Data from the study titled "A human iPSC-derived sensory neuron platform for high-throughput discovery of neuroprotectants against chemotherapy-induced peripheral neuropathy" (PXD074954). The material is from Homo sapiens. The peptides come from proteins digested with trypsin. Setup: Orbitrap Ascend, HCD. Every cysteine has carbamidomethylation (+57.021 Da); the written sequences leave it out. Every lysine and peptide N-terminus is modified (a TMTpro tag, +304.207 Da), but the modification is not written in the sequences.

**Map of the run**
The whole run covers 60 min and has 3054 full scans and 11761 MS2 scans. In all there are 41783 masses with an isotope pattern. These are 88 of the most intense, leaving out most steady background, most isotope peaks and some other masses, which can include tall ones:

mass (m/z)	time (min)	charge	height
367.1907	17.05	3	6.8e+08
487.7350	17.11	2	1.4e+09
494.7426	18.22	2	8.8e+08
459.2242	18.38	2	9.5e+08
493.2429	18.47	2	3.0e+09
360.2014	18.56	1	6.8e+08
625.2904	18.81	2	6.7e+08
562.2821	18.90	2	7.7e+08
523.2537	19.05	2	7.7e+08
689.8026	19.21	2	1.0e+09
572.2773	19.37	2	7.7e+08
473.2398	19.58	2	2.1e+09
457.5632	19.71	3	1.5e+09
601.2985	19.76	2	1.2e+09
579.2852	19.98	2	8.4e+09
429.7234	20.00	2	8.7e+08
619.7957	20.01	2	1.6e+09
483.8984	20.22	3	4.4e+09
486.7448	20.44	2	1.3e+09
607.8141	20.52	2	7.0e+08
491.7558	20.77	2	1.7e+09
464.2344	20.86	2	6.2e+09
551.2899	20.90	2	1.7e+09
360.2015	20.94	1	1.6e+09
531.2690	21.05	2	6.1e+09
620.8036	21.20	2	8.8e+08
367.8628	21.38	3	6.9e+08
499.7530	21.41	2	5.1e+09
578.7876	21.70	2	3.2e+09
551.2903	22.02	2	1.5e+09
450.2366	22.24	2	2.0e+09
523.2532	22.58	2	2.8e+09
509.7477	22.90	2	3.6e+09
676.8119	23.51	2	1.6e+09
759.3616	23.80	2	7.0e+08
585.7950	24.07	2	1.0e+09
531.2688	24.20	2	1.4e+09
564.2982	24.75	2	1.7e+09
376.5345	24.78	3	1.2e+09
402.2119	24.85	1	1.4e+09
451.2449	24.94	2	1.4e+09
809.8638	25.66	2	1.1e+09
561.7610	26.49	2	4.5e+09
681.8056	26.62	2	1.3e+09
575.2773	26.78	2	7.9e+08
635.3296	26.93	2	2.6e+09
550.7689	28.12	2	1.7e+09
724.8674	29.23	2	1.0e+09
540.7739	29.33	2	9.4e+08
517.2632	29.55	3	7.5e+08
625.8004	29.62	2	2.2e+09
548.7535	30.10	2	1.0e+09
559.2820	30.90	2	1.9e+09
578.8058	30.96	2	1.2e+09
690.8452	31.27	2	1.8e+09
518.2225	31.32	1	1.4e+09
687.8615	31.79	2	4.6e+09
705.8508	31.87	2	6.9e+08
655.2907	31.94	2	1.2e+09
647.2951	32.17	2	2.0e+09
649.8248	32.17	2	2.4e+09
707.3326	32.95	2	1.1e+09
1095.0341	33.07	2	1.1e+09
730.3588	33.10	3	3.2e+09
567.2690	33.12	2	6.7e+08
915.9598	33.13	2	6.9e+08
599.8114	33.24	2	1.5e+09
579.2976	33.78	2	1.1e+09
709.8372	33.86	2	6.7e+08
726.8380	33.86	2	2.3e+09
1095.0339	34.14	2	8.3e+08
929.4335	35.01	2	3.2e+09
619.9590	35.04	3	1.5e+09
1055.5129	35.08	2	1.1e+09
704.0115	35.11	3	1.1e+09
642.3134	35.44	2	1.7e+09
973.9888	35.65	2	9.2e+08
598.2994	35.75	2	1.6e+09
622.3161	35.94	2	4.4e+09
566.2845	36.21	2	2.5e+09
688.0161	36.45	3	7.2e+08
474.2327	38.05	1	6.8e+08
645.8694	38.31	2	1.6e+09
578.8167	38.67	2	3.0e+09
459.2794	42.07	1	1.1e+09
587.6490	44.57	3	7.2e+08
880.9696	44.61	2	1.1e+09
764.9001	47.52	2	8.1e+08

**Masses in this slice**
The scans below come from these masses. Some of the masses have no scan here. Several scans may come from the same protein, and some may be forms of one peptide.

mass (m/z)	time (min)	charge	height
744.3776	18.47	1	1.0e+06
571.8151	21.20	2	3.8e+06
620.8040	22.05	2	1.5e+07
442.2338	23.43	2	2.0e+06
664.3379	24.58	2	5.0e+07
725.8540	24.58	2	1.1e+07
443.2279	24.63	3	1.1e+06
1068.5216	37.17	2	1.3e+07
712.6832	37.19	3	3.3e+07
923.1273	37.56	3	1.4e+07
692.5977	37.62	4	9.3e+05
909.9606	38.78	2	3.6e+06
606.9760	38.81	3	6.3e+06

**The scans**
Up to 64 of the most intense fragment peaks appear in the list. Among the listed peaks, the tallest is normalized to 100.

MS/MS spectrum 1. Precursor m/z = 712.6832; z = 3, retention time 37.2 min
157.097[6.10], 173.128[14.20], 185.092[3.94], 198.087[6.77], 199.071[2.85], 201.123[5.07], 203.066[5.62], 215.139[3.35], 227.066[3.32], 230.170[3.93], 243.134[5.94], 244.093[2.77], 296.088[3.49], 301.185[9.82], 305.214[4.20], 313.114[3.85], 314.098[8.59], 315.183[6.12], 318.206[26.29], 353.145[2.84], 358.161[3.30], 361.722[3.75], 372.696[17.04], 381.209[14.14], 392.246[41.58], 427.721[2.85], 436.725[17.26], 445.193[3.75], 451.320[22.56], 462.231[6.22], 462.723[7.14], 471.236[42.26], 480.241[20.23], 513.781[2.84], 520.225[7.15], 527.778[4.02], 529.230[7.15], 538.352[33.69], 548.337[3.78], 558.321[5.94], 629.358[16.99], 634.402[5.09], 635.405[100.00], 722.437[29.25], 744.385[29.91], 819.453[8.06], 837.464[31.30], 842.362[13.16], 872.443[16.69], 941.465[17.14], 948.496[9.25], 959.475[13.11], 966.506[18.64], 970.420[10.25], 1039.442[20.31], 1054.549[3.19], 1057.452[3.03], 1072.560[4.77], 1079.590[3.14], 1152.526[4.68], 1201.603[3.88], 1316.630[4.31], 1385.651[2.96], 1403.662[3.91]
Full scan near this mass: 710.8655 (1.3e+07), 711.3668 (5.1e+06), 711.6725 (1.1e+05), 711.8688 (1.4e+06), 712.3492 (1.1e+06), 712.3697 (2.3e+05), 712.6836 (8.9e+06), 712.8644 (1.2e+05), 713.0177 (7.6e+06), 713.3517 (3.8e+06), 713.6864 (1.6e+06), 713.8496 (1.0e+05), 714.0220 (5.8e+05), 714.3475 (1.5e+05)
Match: SPS(ph)ADQSLEDSPSK [highly likely, 90%] or S(ph)PSADQSLEDSPSK [less likely, 5%]
Fragment assignments for the leading candidate: 451.320 -> y1, 538.352 -> y2, 635.405 -> y3, 318.206 -> y3++, 722.437 -> y4, 361.722 -> y4++, 837.464 -> y5, 966.506 -> y6, 1079.590 -> y7, 392.246 -> b1, 842.362 -> b5, 970.420 -> b6, 1057.452 -> b7, 819.453 -> y5-H2O, 948.496 -> y6-H2O, 558.321 -> b3-H3PO4, 629.358 -> b4-H3PO4, 744.385 -> b5-H3PO4, 872.443 -> b6-H3PO4, 959.475 -> b7-H3PO4, 1039.442 -> b7-H2O, 1072.560 -> b8-H3PO4, 1152.526 -> b8-H2O, 1201.603 -> b9-H3PO4, 1316.630 -> b10-H3PO4, 1403.662 -> b11-H3PO4, 157.097 -> internal SP-CO, 173.128 -> internal SL-CO, 185.092 -> internal SP, 201.123 -> internal SL, 203.066 -> internal DS, 215.139 -> internal LE-CO, 243.134 -> internal LE, 244.093 -> internal DQ, 358.161 -> internal LED, 445.193 -> internal SLED, 305.214 -> whole tag

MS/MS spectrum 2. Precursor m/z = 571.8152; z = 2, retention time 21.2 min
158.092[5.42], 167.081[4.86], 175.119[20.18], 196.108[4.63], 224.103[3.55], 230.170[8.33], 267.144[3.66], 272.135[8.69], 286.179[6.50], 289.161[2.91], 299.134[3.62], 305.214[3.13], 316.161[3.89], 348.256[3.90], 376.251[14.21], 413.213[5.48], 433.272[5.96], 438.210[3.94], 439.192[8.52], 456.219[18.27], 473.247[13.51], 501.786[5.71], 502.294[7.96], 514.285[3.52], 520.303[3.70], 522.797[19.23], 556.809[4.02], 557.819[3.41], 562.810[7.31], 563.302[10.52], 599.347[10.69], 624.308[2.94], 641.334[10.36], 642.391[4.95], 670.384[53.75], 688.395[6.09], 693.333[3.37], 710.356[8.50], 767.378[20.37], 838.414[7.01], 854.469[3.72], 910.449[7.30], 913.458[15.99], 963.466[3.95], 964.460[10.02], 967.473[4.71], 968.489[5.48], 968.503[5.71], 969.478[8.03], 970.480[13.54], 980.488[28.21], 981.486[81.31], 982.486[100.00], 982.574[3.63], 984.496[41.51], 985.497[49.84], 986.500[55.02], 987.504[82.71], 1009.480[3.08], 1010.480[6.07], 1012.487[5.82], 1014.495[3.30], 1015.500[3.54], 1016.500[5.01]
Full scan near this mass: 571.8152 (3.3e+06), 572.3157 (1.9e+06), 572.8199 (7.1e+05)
Match: AGS(-h2o)PAPSNR [highly likely, 90%]
Fragment assignments: 175.119 -> y1, 289.161 -> y2, 473.247 -> y4, 641.334 -> y6, 710.356 -> y7, 767.378 -> y8, 376.251 -> b1, 433.272 -> b2, 502.294 -> b3, 599.347 -> b4, 670.384 -> b5, 854.469 -> b7, 968.503 -> b8, 158.092 -> y1-NH3, 272.135 -> y2-NH3, 456.219 -> y4-NH3, 624.308 -> y6-NH3, 693.333 -> y7-NH3, 348.256 -> a1, 642.391 -> a5, 562.810 -> precursor-H2O++, 563.302 -> precursor-NH3++, 224.103 -> internal GS(-h2o)P, 299.134 -> internal PSN, 305.214 -> whole tag

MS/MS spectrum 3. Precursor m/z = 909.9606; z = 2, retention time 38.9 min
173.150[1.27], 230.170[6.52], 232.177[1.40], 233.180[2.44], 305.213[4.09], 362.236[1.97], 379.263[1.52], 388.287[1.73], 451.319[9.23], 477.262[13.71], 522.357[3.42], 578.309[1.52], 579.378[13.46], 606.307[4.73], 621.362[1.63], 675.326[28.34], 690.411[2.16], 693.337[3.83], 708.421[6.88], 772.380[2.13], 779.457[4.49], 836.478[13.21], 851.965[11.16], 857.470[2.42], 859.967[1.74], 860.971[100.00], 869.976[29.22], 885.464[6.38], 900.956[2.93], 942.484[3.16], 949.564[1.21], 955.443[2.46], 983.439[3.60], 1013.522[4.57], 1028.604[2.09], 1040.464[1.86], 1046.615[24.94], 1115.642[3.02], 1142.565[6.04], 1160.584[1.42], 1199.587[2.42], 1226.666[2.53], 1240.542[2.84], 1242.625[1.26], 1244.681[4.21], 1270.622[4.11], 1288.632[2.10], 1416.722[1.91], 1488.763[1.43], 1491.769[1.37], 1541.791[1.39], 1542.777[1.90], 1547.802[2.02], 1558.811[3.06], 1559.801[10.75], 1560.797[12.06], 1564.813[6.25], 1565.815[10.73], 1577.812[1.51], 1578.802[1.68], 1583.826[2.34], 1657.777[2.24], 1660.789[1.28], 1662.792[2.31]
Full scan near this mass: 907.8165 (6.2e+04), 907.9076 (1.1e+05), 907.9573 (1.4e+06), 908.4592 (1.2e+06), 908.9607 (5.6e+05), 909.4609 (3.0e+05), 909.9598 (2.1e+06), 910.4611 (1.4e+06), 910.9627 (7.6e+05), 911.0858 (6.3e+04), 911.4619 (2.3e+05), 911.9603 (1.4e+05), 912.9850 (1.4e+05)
Match: GDES(ph)PLGAEGAK [almost certain, 99%]
Fragment assignments: 451.319 -> y1, 522.357 -> y2, 579.378 -> y3, 708.421 -> y4, 779.457 -> y5, 836.478 -> y6, 949.564 -> y7, 1046.615 -> y8, 362.236 -> b1, 477.262 -> b2, 606.307 -> b3, 983.439 -> b6, 1040.464 -> b7, 1240.542 -> b9, 690.411 -> y4-H2O, 1028.604 -> y8-H2O, 1115.642 -> y9-H3PO4, 1244.681 -> y10-H3PO4, 675.326 -> b4-H3PO4, 772.380 -> b5-H3PO4, 885.464 -> b6-H3PO4, 942.484 -> b7-H3PO4, 1013.522 -> b8-H3PO4, 1142.565 -> b9-H3PO4, 1199.587 -> b10-H3PO4, 1270.622 -> b11-H3PO4, 578.309 -> a3, 955.443 -> a6, 860.971 -> precursor-H3PO4++, 900.956 -> precursor-H2O++, 305.213 -> whole tag

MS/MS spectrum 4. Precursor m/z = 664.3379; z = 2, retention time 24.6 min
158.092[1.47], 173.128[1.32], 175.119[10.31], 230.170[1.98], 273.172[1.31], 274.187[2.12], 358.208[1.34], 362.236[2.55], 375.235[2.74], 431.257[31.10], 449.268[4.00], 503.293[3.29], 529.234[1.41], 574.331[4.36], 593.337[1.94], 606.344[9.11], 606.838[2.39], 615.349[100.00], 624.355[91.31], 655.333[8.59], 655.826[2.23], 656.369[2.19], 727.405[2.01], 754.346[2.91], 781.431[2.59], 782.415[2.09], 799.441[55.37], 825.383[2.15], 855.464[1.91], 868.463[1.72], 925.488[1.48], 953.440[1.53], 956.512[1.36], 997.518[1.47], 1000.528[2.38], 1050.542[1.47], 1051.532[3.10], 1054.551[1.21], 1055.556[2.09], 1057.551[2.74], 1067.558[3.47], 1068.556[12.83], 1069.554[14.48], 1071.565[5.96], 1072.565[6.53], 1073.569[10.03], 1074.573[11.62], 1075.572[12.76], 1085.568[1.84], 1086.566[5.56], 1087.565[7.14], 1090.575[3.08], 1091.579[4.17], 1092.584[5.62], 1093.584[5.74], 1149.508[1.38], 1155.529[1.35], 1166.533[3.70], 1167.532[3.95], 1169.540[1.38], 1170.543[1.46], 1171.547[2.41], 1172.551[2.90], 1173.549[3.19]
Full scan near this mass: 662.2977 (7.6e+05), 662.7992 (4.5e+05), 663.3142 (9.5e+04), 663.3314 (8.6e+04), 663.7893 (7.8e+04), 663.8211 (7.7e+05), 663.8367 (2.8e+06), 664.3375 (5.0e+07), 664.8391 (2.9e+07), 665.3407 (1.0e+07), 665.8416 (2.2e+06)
Match: GS(ph)PQAQTVR [almost certain, 99%]
Fragment assignments: 175.119 -> y1, 274.187 -> y2, 375.235 -> y3, 503.293 -> y4, 574.331 -> y5, 799.441 -> y7, 362.236 -> b1, 529.234 -> b2, 754.346 -> b4, 825.383 -> b5, 953.440 -> b6, 158.092 -> y1-NH3, 358.208 -> y3-NH3, 781.431 -> y7-H2O, 782.415 -> y7-NH3, 868.463 -> y8-H3PO4, 431.257 -> b2-H3PO4, 656.369 -> b4-H3PO4, 727.405 -> b5-H3PO4, 855.464 -> b6-H3PO4, 956.512 -> b7-H3PO4, 615.349 -> precursor-H3PO4++, 655.333 -> precursor-H2O++, 655.826 -> precursor-NH3++

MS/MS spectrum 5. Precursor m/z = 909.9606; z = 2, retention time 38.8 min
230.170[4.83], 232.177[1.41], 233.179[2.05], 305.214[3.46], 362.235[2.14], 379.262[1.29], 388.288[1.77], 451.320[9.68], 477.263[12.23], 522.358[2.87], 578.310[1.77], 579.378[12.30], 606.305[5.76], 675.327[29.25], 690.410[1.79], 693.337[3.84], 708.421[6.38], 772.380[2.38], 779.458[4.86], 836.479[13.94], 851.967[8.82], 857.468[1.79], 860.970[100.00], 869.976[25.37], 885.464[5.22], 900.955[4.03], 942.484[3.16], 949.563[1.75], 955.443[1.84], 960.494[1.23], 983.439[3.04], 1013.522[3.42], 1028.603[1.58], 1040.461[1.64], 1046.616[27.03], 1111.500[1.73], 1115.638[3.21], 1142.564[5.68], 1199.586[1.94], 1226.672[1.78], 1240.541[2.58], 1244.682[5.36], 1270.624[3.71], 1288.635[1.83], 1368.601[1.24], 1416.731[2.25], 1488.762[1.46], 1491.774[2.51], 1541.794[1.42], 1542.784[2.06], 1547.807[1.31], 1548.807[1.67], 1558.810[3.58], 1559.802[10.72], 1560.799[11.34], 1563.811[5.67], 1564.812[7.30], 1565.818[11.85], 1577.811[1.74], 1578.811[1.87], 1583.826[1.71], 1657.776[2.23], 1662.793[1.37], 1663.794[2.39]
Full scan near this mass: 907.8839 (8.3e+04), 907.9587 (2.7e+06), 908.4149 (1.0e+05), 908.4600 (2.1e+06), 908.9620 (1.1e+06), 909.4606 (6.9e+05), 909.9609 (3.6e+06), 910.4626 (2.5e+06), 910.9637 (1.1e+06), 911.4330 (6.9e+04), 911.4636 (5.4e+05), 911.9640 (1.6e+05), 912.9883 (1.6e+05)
Same precursor as scan 3 and at about the same time. Recurring here: scan 3's y1, y2, y3, y4, y5, y6, y7 and y8.
Match: GDES(ph)PLGAEGAK [almost certain, 99%]
Fragment assignments: 451.320 -> y1, 522.358 -> y2, 579.378 -> y3, 708.421 -> y4, 779.458 -> y5, 836.479 -> y6, 949.563 -> y7, 1046.616 -> y8, 362.235 -> b1, 477.263 -> b2, 606.305 -> b3, 983.439 -> b6, 1040.461 -> b7, 1111.500 -> b8, 1240.541 -> b9, 1368.601 -> b11, 690.410 -> y4-H2O, 1028.603 -> y8-H2O, 1115.638 -> y9-H3PO4, 1244.682 -> y10-H3PO4, 675.327 -> b4-H3PO4, 772.380 -> b5-H3PO4, 885.464 -> b6-H3PO4, 942.484 -> b7-H3PO4, 1013.522 -> b8-H3PO4, 1142.564 -> b9-H3PO4, 1199.586 -> b10-H3PO4, 1270.624 -> b11-H3PO4, 578.310 -> a3, 955.443 -> a6, 860.970 -> precursor-H3PO4++, 900.955 -> precursor-H2O++, 305.214 -> whole tag

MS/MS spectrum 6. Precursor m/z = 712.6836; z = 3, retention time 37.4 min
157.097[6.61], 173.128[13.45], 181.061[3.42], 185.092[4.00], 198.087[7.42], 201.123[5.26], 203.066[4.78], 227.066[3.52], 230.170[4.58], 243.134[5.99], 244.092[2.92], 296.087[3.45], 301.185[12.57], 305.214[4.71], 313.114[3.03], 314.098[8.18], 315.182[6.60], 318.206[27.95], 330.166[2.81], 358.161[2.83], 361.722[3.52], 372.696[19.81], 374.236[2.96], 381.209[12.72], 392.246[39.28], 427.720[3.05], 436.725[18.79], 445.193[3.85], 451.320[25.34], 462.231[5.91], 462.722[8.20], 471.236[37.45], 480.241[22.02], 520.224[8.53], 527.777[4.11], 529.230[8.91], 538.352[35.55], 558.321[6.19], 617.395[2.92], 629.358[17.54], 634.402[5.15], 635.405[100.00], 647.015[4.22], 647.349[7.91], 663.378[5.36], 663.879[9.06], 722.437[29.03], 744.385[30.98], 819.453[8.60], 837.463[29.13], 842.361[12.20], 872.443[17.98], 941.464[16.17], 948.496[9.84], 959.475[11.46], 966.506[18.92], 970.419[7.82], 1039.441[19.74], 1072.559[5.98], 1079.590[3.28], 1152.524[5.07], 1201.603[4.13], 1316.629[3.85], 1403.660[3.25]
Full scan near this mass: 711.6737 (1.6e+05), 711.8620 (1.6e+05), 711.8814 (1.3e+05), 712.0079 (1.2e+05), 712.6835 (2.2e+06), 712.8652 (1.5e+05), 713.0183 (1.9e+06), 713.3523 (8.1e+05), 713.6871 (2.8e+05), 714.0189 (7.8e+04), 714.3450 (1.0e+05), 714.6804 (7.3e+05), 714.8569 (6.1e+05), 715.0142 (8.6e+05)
Same precursor as scan 1 and at about the same time. Recurring here: that scan's y2, y3, y3++, y4, y4++, y5, y6 and y7.
Match: SPS(ph)ADQSLEDSPSK [highly likely, 90%] or S(ph)PSADQSLEDSPSK [less likely, 10%]
Fragment assignments for the leading candidate: 451.320 -> y1, 538.352 -> y2, 635.405 -> y3, 318.206 -> y3++, 722.437 -> y4, 361.722 -> y4++, 837.463 -> y5, 966.506 -> y6, 1079.590 -> y7, 392.246 -> b1, 842.361 -> b5, 970.419 -> b6, 617.395 -> y3-H2O, 819.453 -> y5-H2O, 948.496 -> y6-H2O, 558.321 -> b3-H3PO4, 629.358 -> b4-H3PO4, 744.385 -> b5-H3PO4, 872.443 -> b6-H3PO4, 959.475 -> b7-H3PO4, 1039.441 -> b7-H2O, 1072.559 -> b8-H3PO4, 1152.524 -> b8-H2O, 1201.603 -> b9-H3PO4, 1316.629 -> b10-H3PO4, 1403.660 -> b11-H3PO4, 157.097 -> internal SP-CO, 173.128 -> internal SL-CO, 185.092 -> internal SP, 201.123 -> internal SL, 203.066 -> internal DS, 243.134 -> internal LE, 244.092 -> internal DQ, 330.166 -> internal SLE, 358.161 -> internal LED, 445.193 -> internal SLED, 305.214 -> whole tag

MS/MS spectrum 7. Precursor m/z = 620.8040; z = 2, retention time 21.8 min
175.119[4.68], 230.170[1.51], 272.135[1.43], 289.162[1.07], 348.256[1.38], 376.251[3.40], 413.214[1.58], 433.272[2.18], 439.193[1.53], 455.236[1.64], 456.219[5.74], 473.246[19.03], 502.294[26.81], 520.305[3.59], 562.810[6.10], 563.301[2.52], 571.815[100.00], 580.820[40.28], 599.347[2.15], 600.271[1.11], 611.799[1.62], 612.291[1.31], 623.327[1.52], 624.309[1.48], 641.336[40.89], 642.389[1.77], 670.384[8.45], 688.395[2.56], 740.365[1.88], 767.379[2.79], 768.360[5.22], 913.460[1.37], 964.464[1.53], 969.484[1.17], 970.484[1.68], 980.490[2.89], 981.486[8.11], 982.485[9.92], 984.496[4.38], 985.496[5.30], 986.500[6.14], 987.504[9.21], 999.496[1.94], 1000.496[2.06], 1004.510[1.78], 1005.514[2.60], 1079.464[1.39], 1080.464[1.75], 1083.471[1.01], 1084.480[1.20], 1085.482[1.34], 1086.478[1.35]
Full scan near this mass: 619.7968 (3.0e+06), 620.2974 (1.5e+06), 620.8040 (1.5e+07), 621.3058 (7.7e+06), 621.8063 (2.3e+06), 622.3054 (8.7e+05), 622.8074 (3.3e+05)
Against scan 2, this peptide measures about 97.98 Da heavier. The peaks in common include scan 2's b1, b2, y1, y2, y4 and y6. Moved by the same mass: that scan's b3 to 600.271, b5 to 768.360.
Match: AGS(ph)PAPSNR [almost certain, 99%]
Fragment assignments: 175.119 -> y1, 289.162 -> y2, 473.246 -> y4, 641.336 -> y6, 376.251 -> b1, 433.272 -> b2, 600.271 -> b3, 768.360 -> b5, 272.135 -> y2-NH3, 455.236 -> y4-H2O, 456.219 -> y4-NH3, 623.327 -> y6-H2O, 624.309 -> y6-NH3, 767.379 -> y8-H3PO4, 502.294 -> b3-H3PO4, 599.347 -> b4-H3PO4, 670.384 -> b5-H3PO4, 348.256 -> a1, 740.365 -> a5, 571.815 -> precursor-H3PO4++, 611.799 -> precursor-H2O++, 612.291 -> precursor-NH3++

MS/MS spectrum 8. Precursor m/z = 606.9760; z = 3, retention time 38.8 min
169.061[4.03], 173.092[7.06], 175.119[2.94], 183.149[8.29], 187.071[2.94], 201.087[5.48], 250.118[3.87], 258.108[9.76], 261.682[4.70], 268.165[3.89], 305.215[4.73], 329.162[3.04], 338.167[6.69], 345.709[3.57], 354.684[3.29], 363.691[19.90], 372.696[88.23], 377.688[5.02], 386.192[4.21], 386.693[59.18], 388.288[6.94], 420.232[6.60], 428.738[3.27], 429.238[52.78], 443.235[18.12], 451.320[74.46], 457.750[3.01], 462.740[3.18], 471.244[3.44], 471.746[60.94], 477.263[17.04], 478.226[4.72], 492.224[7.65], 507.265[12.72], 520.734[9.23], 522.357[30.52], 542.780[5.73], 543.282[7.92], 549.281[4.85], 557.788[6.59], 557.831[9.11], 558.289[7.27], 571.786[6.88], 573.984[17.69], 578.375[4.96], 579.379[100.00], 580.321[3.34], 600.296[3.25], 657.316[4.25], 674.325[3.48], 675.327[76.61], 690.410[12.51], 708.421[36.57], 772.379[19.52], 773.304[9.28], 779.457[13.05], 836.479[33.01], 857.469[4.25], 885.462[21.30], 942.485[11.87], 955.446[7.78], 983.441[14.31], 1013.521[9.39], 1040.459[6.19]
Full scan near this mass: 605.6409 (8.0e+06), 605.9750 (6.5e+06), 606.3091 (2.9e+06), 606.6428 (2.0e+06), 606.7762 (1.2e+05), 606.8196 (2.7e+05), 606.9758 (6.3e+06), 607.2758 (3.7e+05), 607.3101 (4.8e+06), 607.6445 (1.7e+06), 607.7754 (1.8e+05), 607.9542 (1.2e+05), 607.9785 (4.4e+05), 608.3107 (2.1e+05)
Same neutral mass as scan 3, at another charge and at about the same time. The peaks in common include that scan's b6, b7, y1, y2, y3, y4, y5 and y6.
Match: GDES(ph)PLGAEGAK [almost certain, 99%]
Fragment assignments: 451.320 -> y1, 522.357 -> y2, 261.682 -> y2++, 579.379 -> y3, 708.421 -> y4, 779.457 -> y5, 836.479 -> y6, 477.263 -> b2, 773.304 -> b4, 983.441 -> b6, 1040.459 -> b7, 690.410 -> y4-H2O, 345.709 -> y4-H2O++, 675.327 -> b4-H3PO4, 772.379 -> b5-H3PO4, 885.462 -> b6-H3PO4, 942.485 -> b7-H3PO4, 1013.521 -> b8-H3PO4, 955.446 -> a6, 169.061 -> internal EG-H2O, 173.092 -> internal AE-CO, 187.071 -> internal EG, 201.087 -> internal AE, 258.108 -> internal GAE, 268.165 -> internal PLG, 305.215 -> whole tag

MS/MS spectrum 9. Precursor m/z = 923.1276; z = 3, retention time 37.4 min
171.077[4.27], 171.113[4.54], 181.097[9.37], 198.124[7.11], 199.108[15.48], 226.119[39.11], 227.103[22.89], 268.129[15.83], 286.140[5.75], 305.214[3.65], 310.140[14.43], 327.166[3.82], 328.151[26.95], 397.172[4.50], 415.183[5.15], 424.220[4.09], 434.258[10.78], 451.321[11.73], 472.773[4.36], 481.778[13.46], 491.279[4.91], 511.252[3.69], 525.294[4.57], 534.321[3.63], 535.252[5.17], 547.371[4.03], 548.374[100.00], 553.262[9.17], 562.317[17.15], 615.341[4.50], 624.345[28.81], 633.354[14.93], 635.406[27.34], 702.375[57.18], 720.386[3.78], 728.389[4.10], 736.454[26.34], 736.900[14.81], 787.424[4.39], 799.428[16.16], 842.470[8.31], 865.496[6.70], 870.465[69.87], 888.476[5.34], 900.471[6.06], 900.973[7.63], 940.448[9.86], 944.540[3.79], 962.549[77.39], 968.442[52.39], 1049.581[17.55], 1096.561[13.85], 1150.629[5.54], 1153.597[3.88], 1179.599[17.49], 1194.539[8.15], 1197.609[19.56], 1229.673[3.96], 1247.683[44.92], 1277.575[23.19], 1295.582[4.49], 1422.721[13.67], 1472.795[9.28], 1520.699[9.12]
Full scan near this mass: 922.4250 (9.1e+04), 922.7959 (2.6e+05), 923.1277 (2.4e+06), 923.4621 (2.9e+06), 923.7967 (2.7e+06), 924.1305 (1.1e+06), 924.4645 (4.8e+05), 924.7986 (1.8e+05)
Match: EGAAS(ph)PAPETPQPTSPETSPK [almost certain, 99%]
Fragment assignments: 451.321 -> y1, 548.374 -> y2, 635.406 -> y3, 736.454 -> y4, 865.496 -> y5, 962.549 -> y6, 481.778 -> y6++, 1049.581 -> y7, 525.294 -> y7++, 1150.629 -> y8, 1247.683 -> y9, 624.345 -> y9++, 1472.795 -> y11, 736.900 -> y11++, 787.424 -> y12++, 900.471 -> y14++, 434.258 -> b1, 491.279 -> b2, 562.317 -> b3, 633.354 -> b4, 968.442 -> b7, 1194.539 -> b9, 1295.582 -> b10, 1520.699 -> b12, 944.540 -> y6-H2O, 472.773 -> y6-H2O++, 1229.673 -> y9-H2O, 728.389 -> y11-NH3++, 615.341 -> b4-H2O, 702.375 -> b5-H3PO4, 799.428 -> b6-H3PO4, 870.465 -> b7-H3PO4, 1096.561 -> b9-H3PO4, 1197.609 -> b10-H3PO4, 1277.575 -> b10-H2O, 1422.721 -> b12-H3PO4, 534.321 -> a3, 940.448 -> a7, 171.113 -> internal TP-CO, 181.097 -> internal TP-H2O, 198.124 -> internal PQ-CO, 199.108 -> internal TP, 226.119 -> internal PQ, 227.103 -> internal PE, 268.129 -> internal PTS-H2O, 286.140 -> internal PTS, 310.140 -> internal PET-H2O, 327.166 -> internal TPQ, 328.151 -> internal PET, 415.183 -> internal TSPE, 424.220 -> internal TPQP, 511.252 -> internal PQPTS, 553.262 -> internal PETPQ, 305.214 -> whole tag, 900.973 -> y14++ M+1

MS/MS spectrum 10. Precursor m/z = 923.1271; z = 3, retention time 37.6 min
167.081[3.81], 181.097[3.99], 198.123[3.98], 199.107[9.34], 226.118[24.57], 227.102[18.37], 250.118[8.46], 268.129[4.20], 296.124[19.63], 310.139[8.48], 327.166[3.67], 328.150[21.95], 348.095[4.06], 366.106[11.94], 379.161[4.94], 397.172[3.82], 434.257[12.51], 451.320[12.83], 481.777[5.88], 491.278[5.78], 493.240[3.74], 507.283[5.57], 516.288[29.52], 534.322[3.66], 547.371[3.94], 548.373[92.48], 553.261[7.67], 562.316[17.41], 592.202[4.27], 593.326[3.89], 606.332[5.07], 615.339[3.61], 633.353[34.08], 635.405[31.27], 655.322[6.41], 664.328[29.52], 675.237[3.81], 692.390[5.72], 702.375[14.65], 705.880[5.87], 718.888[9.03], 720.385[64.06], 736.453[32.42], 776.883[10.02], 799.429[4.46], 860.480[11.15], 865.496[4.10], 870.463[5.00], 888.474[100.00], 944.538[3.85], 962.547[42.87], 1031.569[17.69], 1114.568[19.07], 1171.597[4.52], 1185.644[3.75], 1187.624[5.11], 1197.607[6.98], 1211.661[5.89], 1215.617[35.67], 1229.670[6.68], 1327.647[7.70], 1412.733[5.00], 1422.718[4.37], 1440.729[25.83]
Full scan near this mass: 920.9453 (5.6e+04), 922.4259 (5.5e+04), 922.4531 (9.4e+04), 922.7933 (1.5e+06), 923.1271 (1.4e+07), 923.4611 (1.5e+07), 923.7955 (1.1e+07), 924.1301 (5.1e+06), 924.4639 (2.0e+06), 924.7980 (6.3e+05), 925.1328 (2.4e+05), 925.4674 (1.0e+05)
The same precursor as scan 9 and at about the same time. A modification may sit on another residue here, which would move the fragments between the two sites. Shared peaks include scan 9's b4, y1, y2, y3, y4, y5, y6 and y6++.
Match: EGAASPAPETPQPTS(ph)PETSPK [almost certain, 98%]
Fragment assignments: 451.320 -> y1, 548.373 -> y2, 635.405 -> y3, 736.453 -> y4, 865.496 -> y5, 962.547 -> y6, 481.777 -> y6++, 1327.647 -> y9, 664.328 -> y9++, 776.883 -> y11++, 434.257 -> b1, 491.278 -> b2, 562.316 -> b3, 633.353 -> b4, 720.385 -> b5, 888.474 -> b7, 1114.568 -> b9, 1215.617 -> b10, 1440.729 -> b12, 944.538 -> y6-H2O, 1031.569 -> y7-H3PO4, 516.288 -> y7-H3PO4++, 1229.670 -> y9-H3PO4, 655.322 -> y9-H2O++, 615.339 -> b4-H2O, 702.375 -> b5-H2O, 799.429 -> b6-H2O, 870.463 -> b7-H2O, 1197.607 -> b10-H2O, 1422.718 -> b12-H2O, 534.322 -> a3, 692.390 -> a5, 860.480 -> a7, 1187.624 -> a10, 1412.733 -> a12, 181.097 -> internal TP-H2O, 198.123 -> internal PQ-CO, 199.107 -> internal TP, 226.118 -> internal PQ, 227.102 -> internal PE, 310.139 -> internal PET-H2O, 327.166 -> internal TPQ, 328.150 -> internal PET, 348.095 -> internal PTS(ph)-H2O, 366.106 -> internal PTS(ph), 553.261 -> internal PETPQ, 592.202 -> internal PTS(ph)PE

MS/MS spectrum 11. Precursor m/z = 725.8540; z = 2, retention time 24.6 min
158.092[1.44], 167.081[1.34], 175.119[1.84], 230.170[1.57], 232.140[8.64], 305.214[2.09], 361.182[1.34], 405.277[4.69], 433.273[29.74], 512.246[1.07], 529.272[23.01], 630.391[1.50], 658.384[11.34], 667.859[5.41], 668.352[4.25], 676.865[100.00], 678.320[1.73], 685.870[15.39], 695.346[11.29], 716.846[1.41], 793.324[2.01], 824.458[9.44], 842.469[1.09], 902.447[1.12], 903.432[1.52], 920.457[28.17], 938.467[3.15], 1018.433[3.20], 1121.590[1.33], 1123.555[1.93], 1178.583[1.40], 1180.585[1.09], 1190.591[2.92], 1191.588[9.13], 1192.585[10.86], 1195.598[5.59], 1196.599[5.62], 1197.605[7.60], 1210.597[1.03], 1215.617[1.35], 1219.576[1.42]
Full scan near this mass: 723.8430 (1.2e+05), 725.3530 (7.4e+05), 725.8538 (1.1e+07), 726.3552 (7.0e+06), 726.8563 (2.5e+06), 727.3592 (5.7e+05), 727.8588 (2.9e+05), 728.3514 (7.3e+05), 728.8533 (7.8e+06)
Match: QPQPS(ph)PAEGR [almost certain, 99%]
Fragment assignments: 175.119 -> y1, 232.140 -> y2, 361.182 -> y3, 529.272 -> y5, 793.324 -> y7, 1018.433 -> y9, 433.273 -> b1, 658.384 -> b3, 1219.576 -> b8, 158.092 -> y1-NH3, 512.246 -> y5-NH3, 695.346 -> y7-H3PO4, 920.457 -> y9-H3PO4, 824.458 -> b5-H3PO4, 1121.590 -> b8-H3PO4, 405.277 -> a1, 630.391 -> a3, 676.865 -> precursor-H3PO4++, 716.846 -> precursor-H2O++, 305.214 -> whole tag

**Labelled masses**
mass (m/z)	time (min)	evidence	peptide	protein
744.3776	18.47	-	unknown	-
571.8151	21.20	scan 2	AGS(-h2o)PAPSNR	SETD2
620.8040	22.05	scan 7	AGS(ph)PAPSNR	SETD2
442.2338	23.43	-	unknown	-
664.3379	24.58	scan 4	GS(ph)PQAQTVR	KCNQ2
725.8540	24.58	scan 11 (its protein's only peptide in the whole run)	QPQPS(ph)PAEGR	MARS1 (rests on one peptide)
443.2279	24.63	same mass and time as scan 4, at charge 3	GS(ph)PQAQTVR	KCNQ2
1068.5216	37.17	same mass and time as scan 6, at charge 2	SPS(ph)ADQSLEDSPSK (site uncertain)	KCNQ2
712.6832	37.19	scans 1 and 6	SPS(ph)ADQSLEDSPSK (site uncertain)	KCNQ2
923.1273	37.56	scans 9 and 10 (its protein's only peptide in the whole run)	EGAAS(ph)PAPETPQPTSPETSPK	CCDC9 (rests on one peptide)
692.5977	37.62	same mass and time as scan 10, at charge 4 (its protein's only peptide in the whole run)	EGAASPAPETPQPTS(ph)PETSPK	CCDC9 (rests on one peptide)
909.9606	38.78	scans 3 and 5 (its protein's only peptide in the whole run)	GDES(ph)PLGAEGAK	PALM3 (rests on one peptide)
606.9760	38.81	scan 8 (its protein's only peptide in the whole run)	GDES(ph)PLGAEGAK	PALM3 (rests on one peptide)

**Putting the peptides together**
- Scans 1, 4 and 6: 2 peptides of Potassium voltage-gated channel subfamily KQT member 2 (KCNQ2, O43526). These scans cover residues 456-464 and 466-479 of its 872 residues.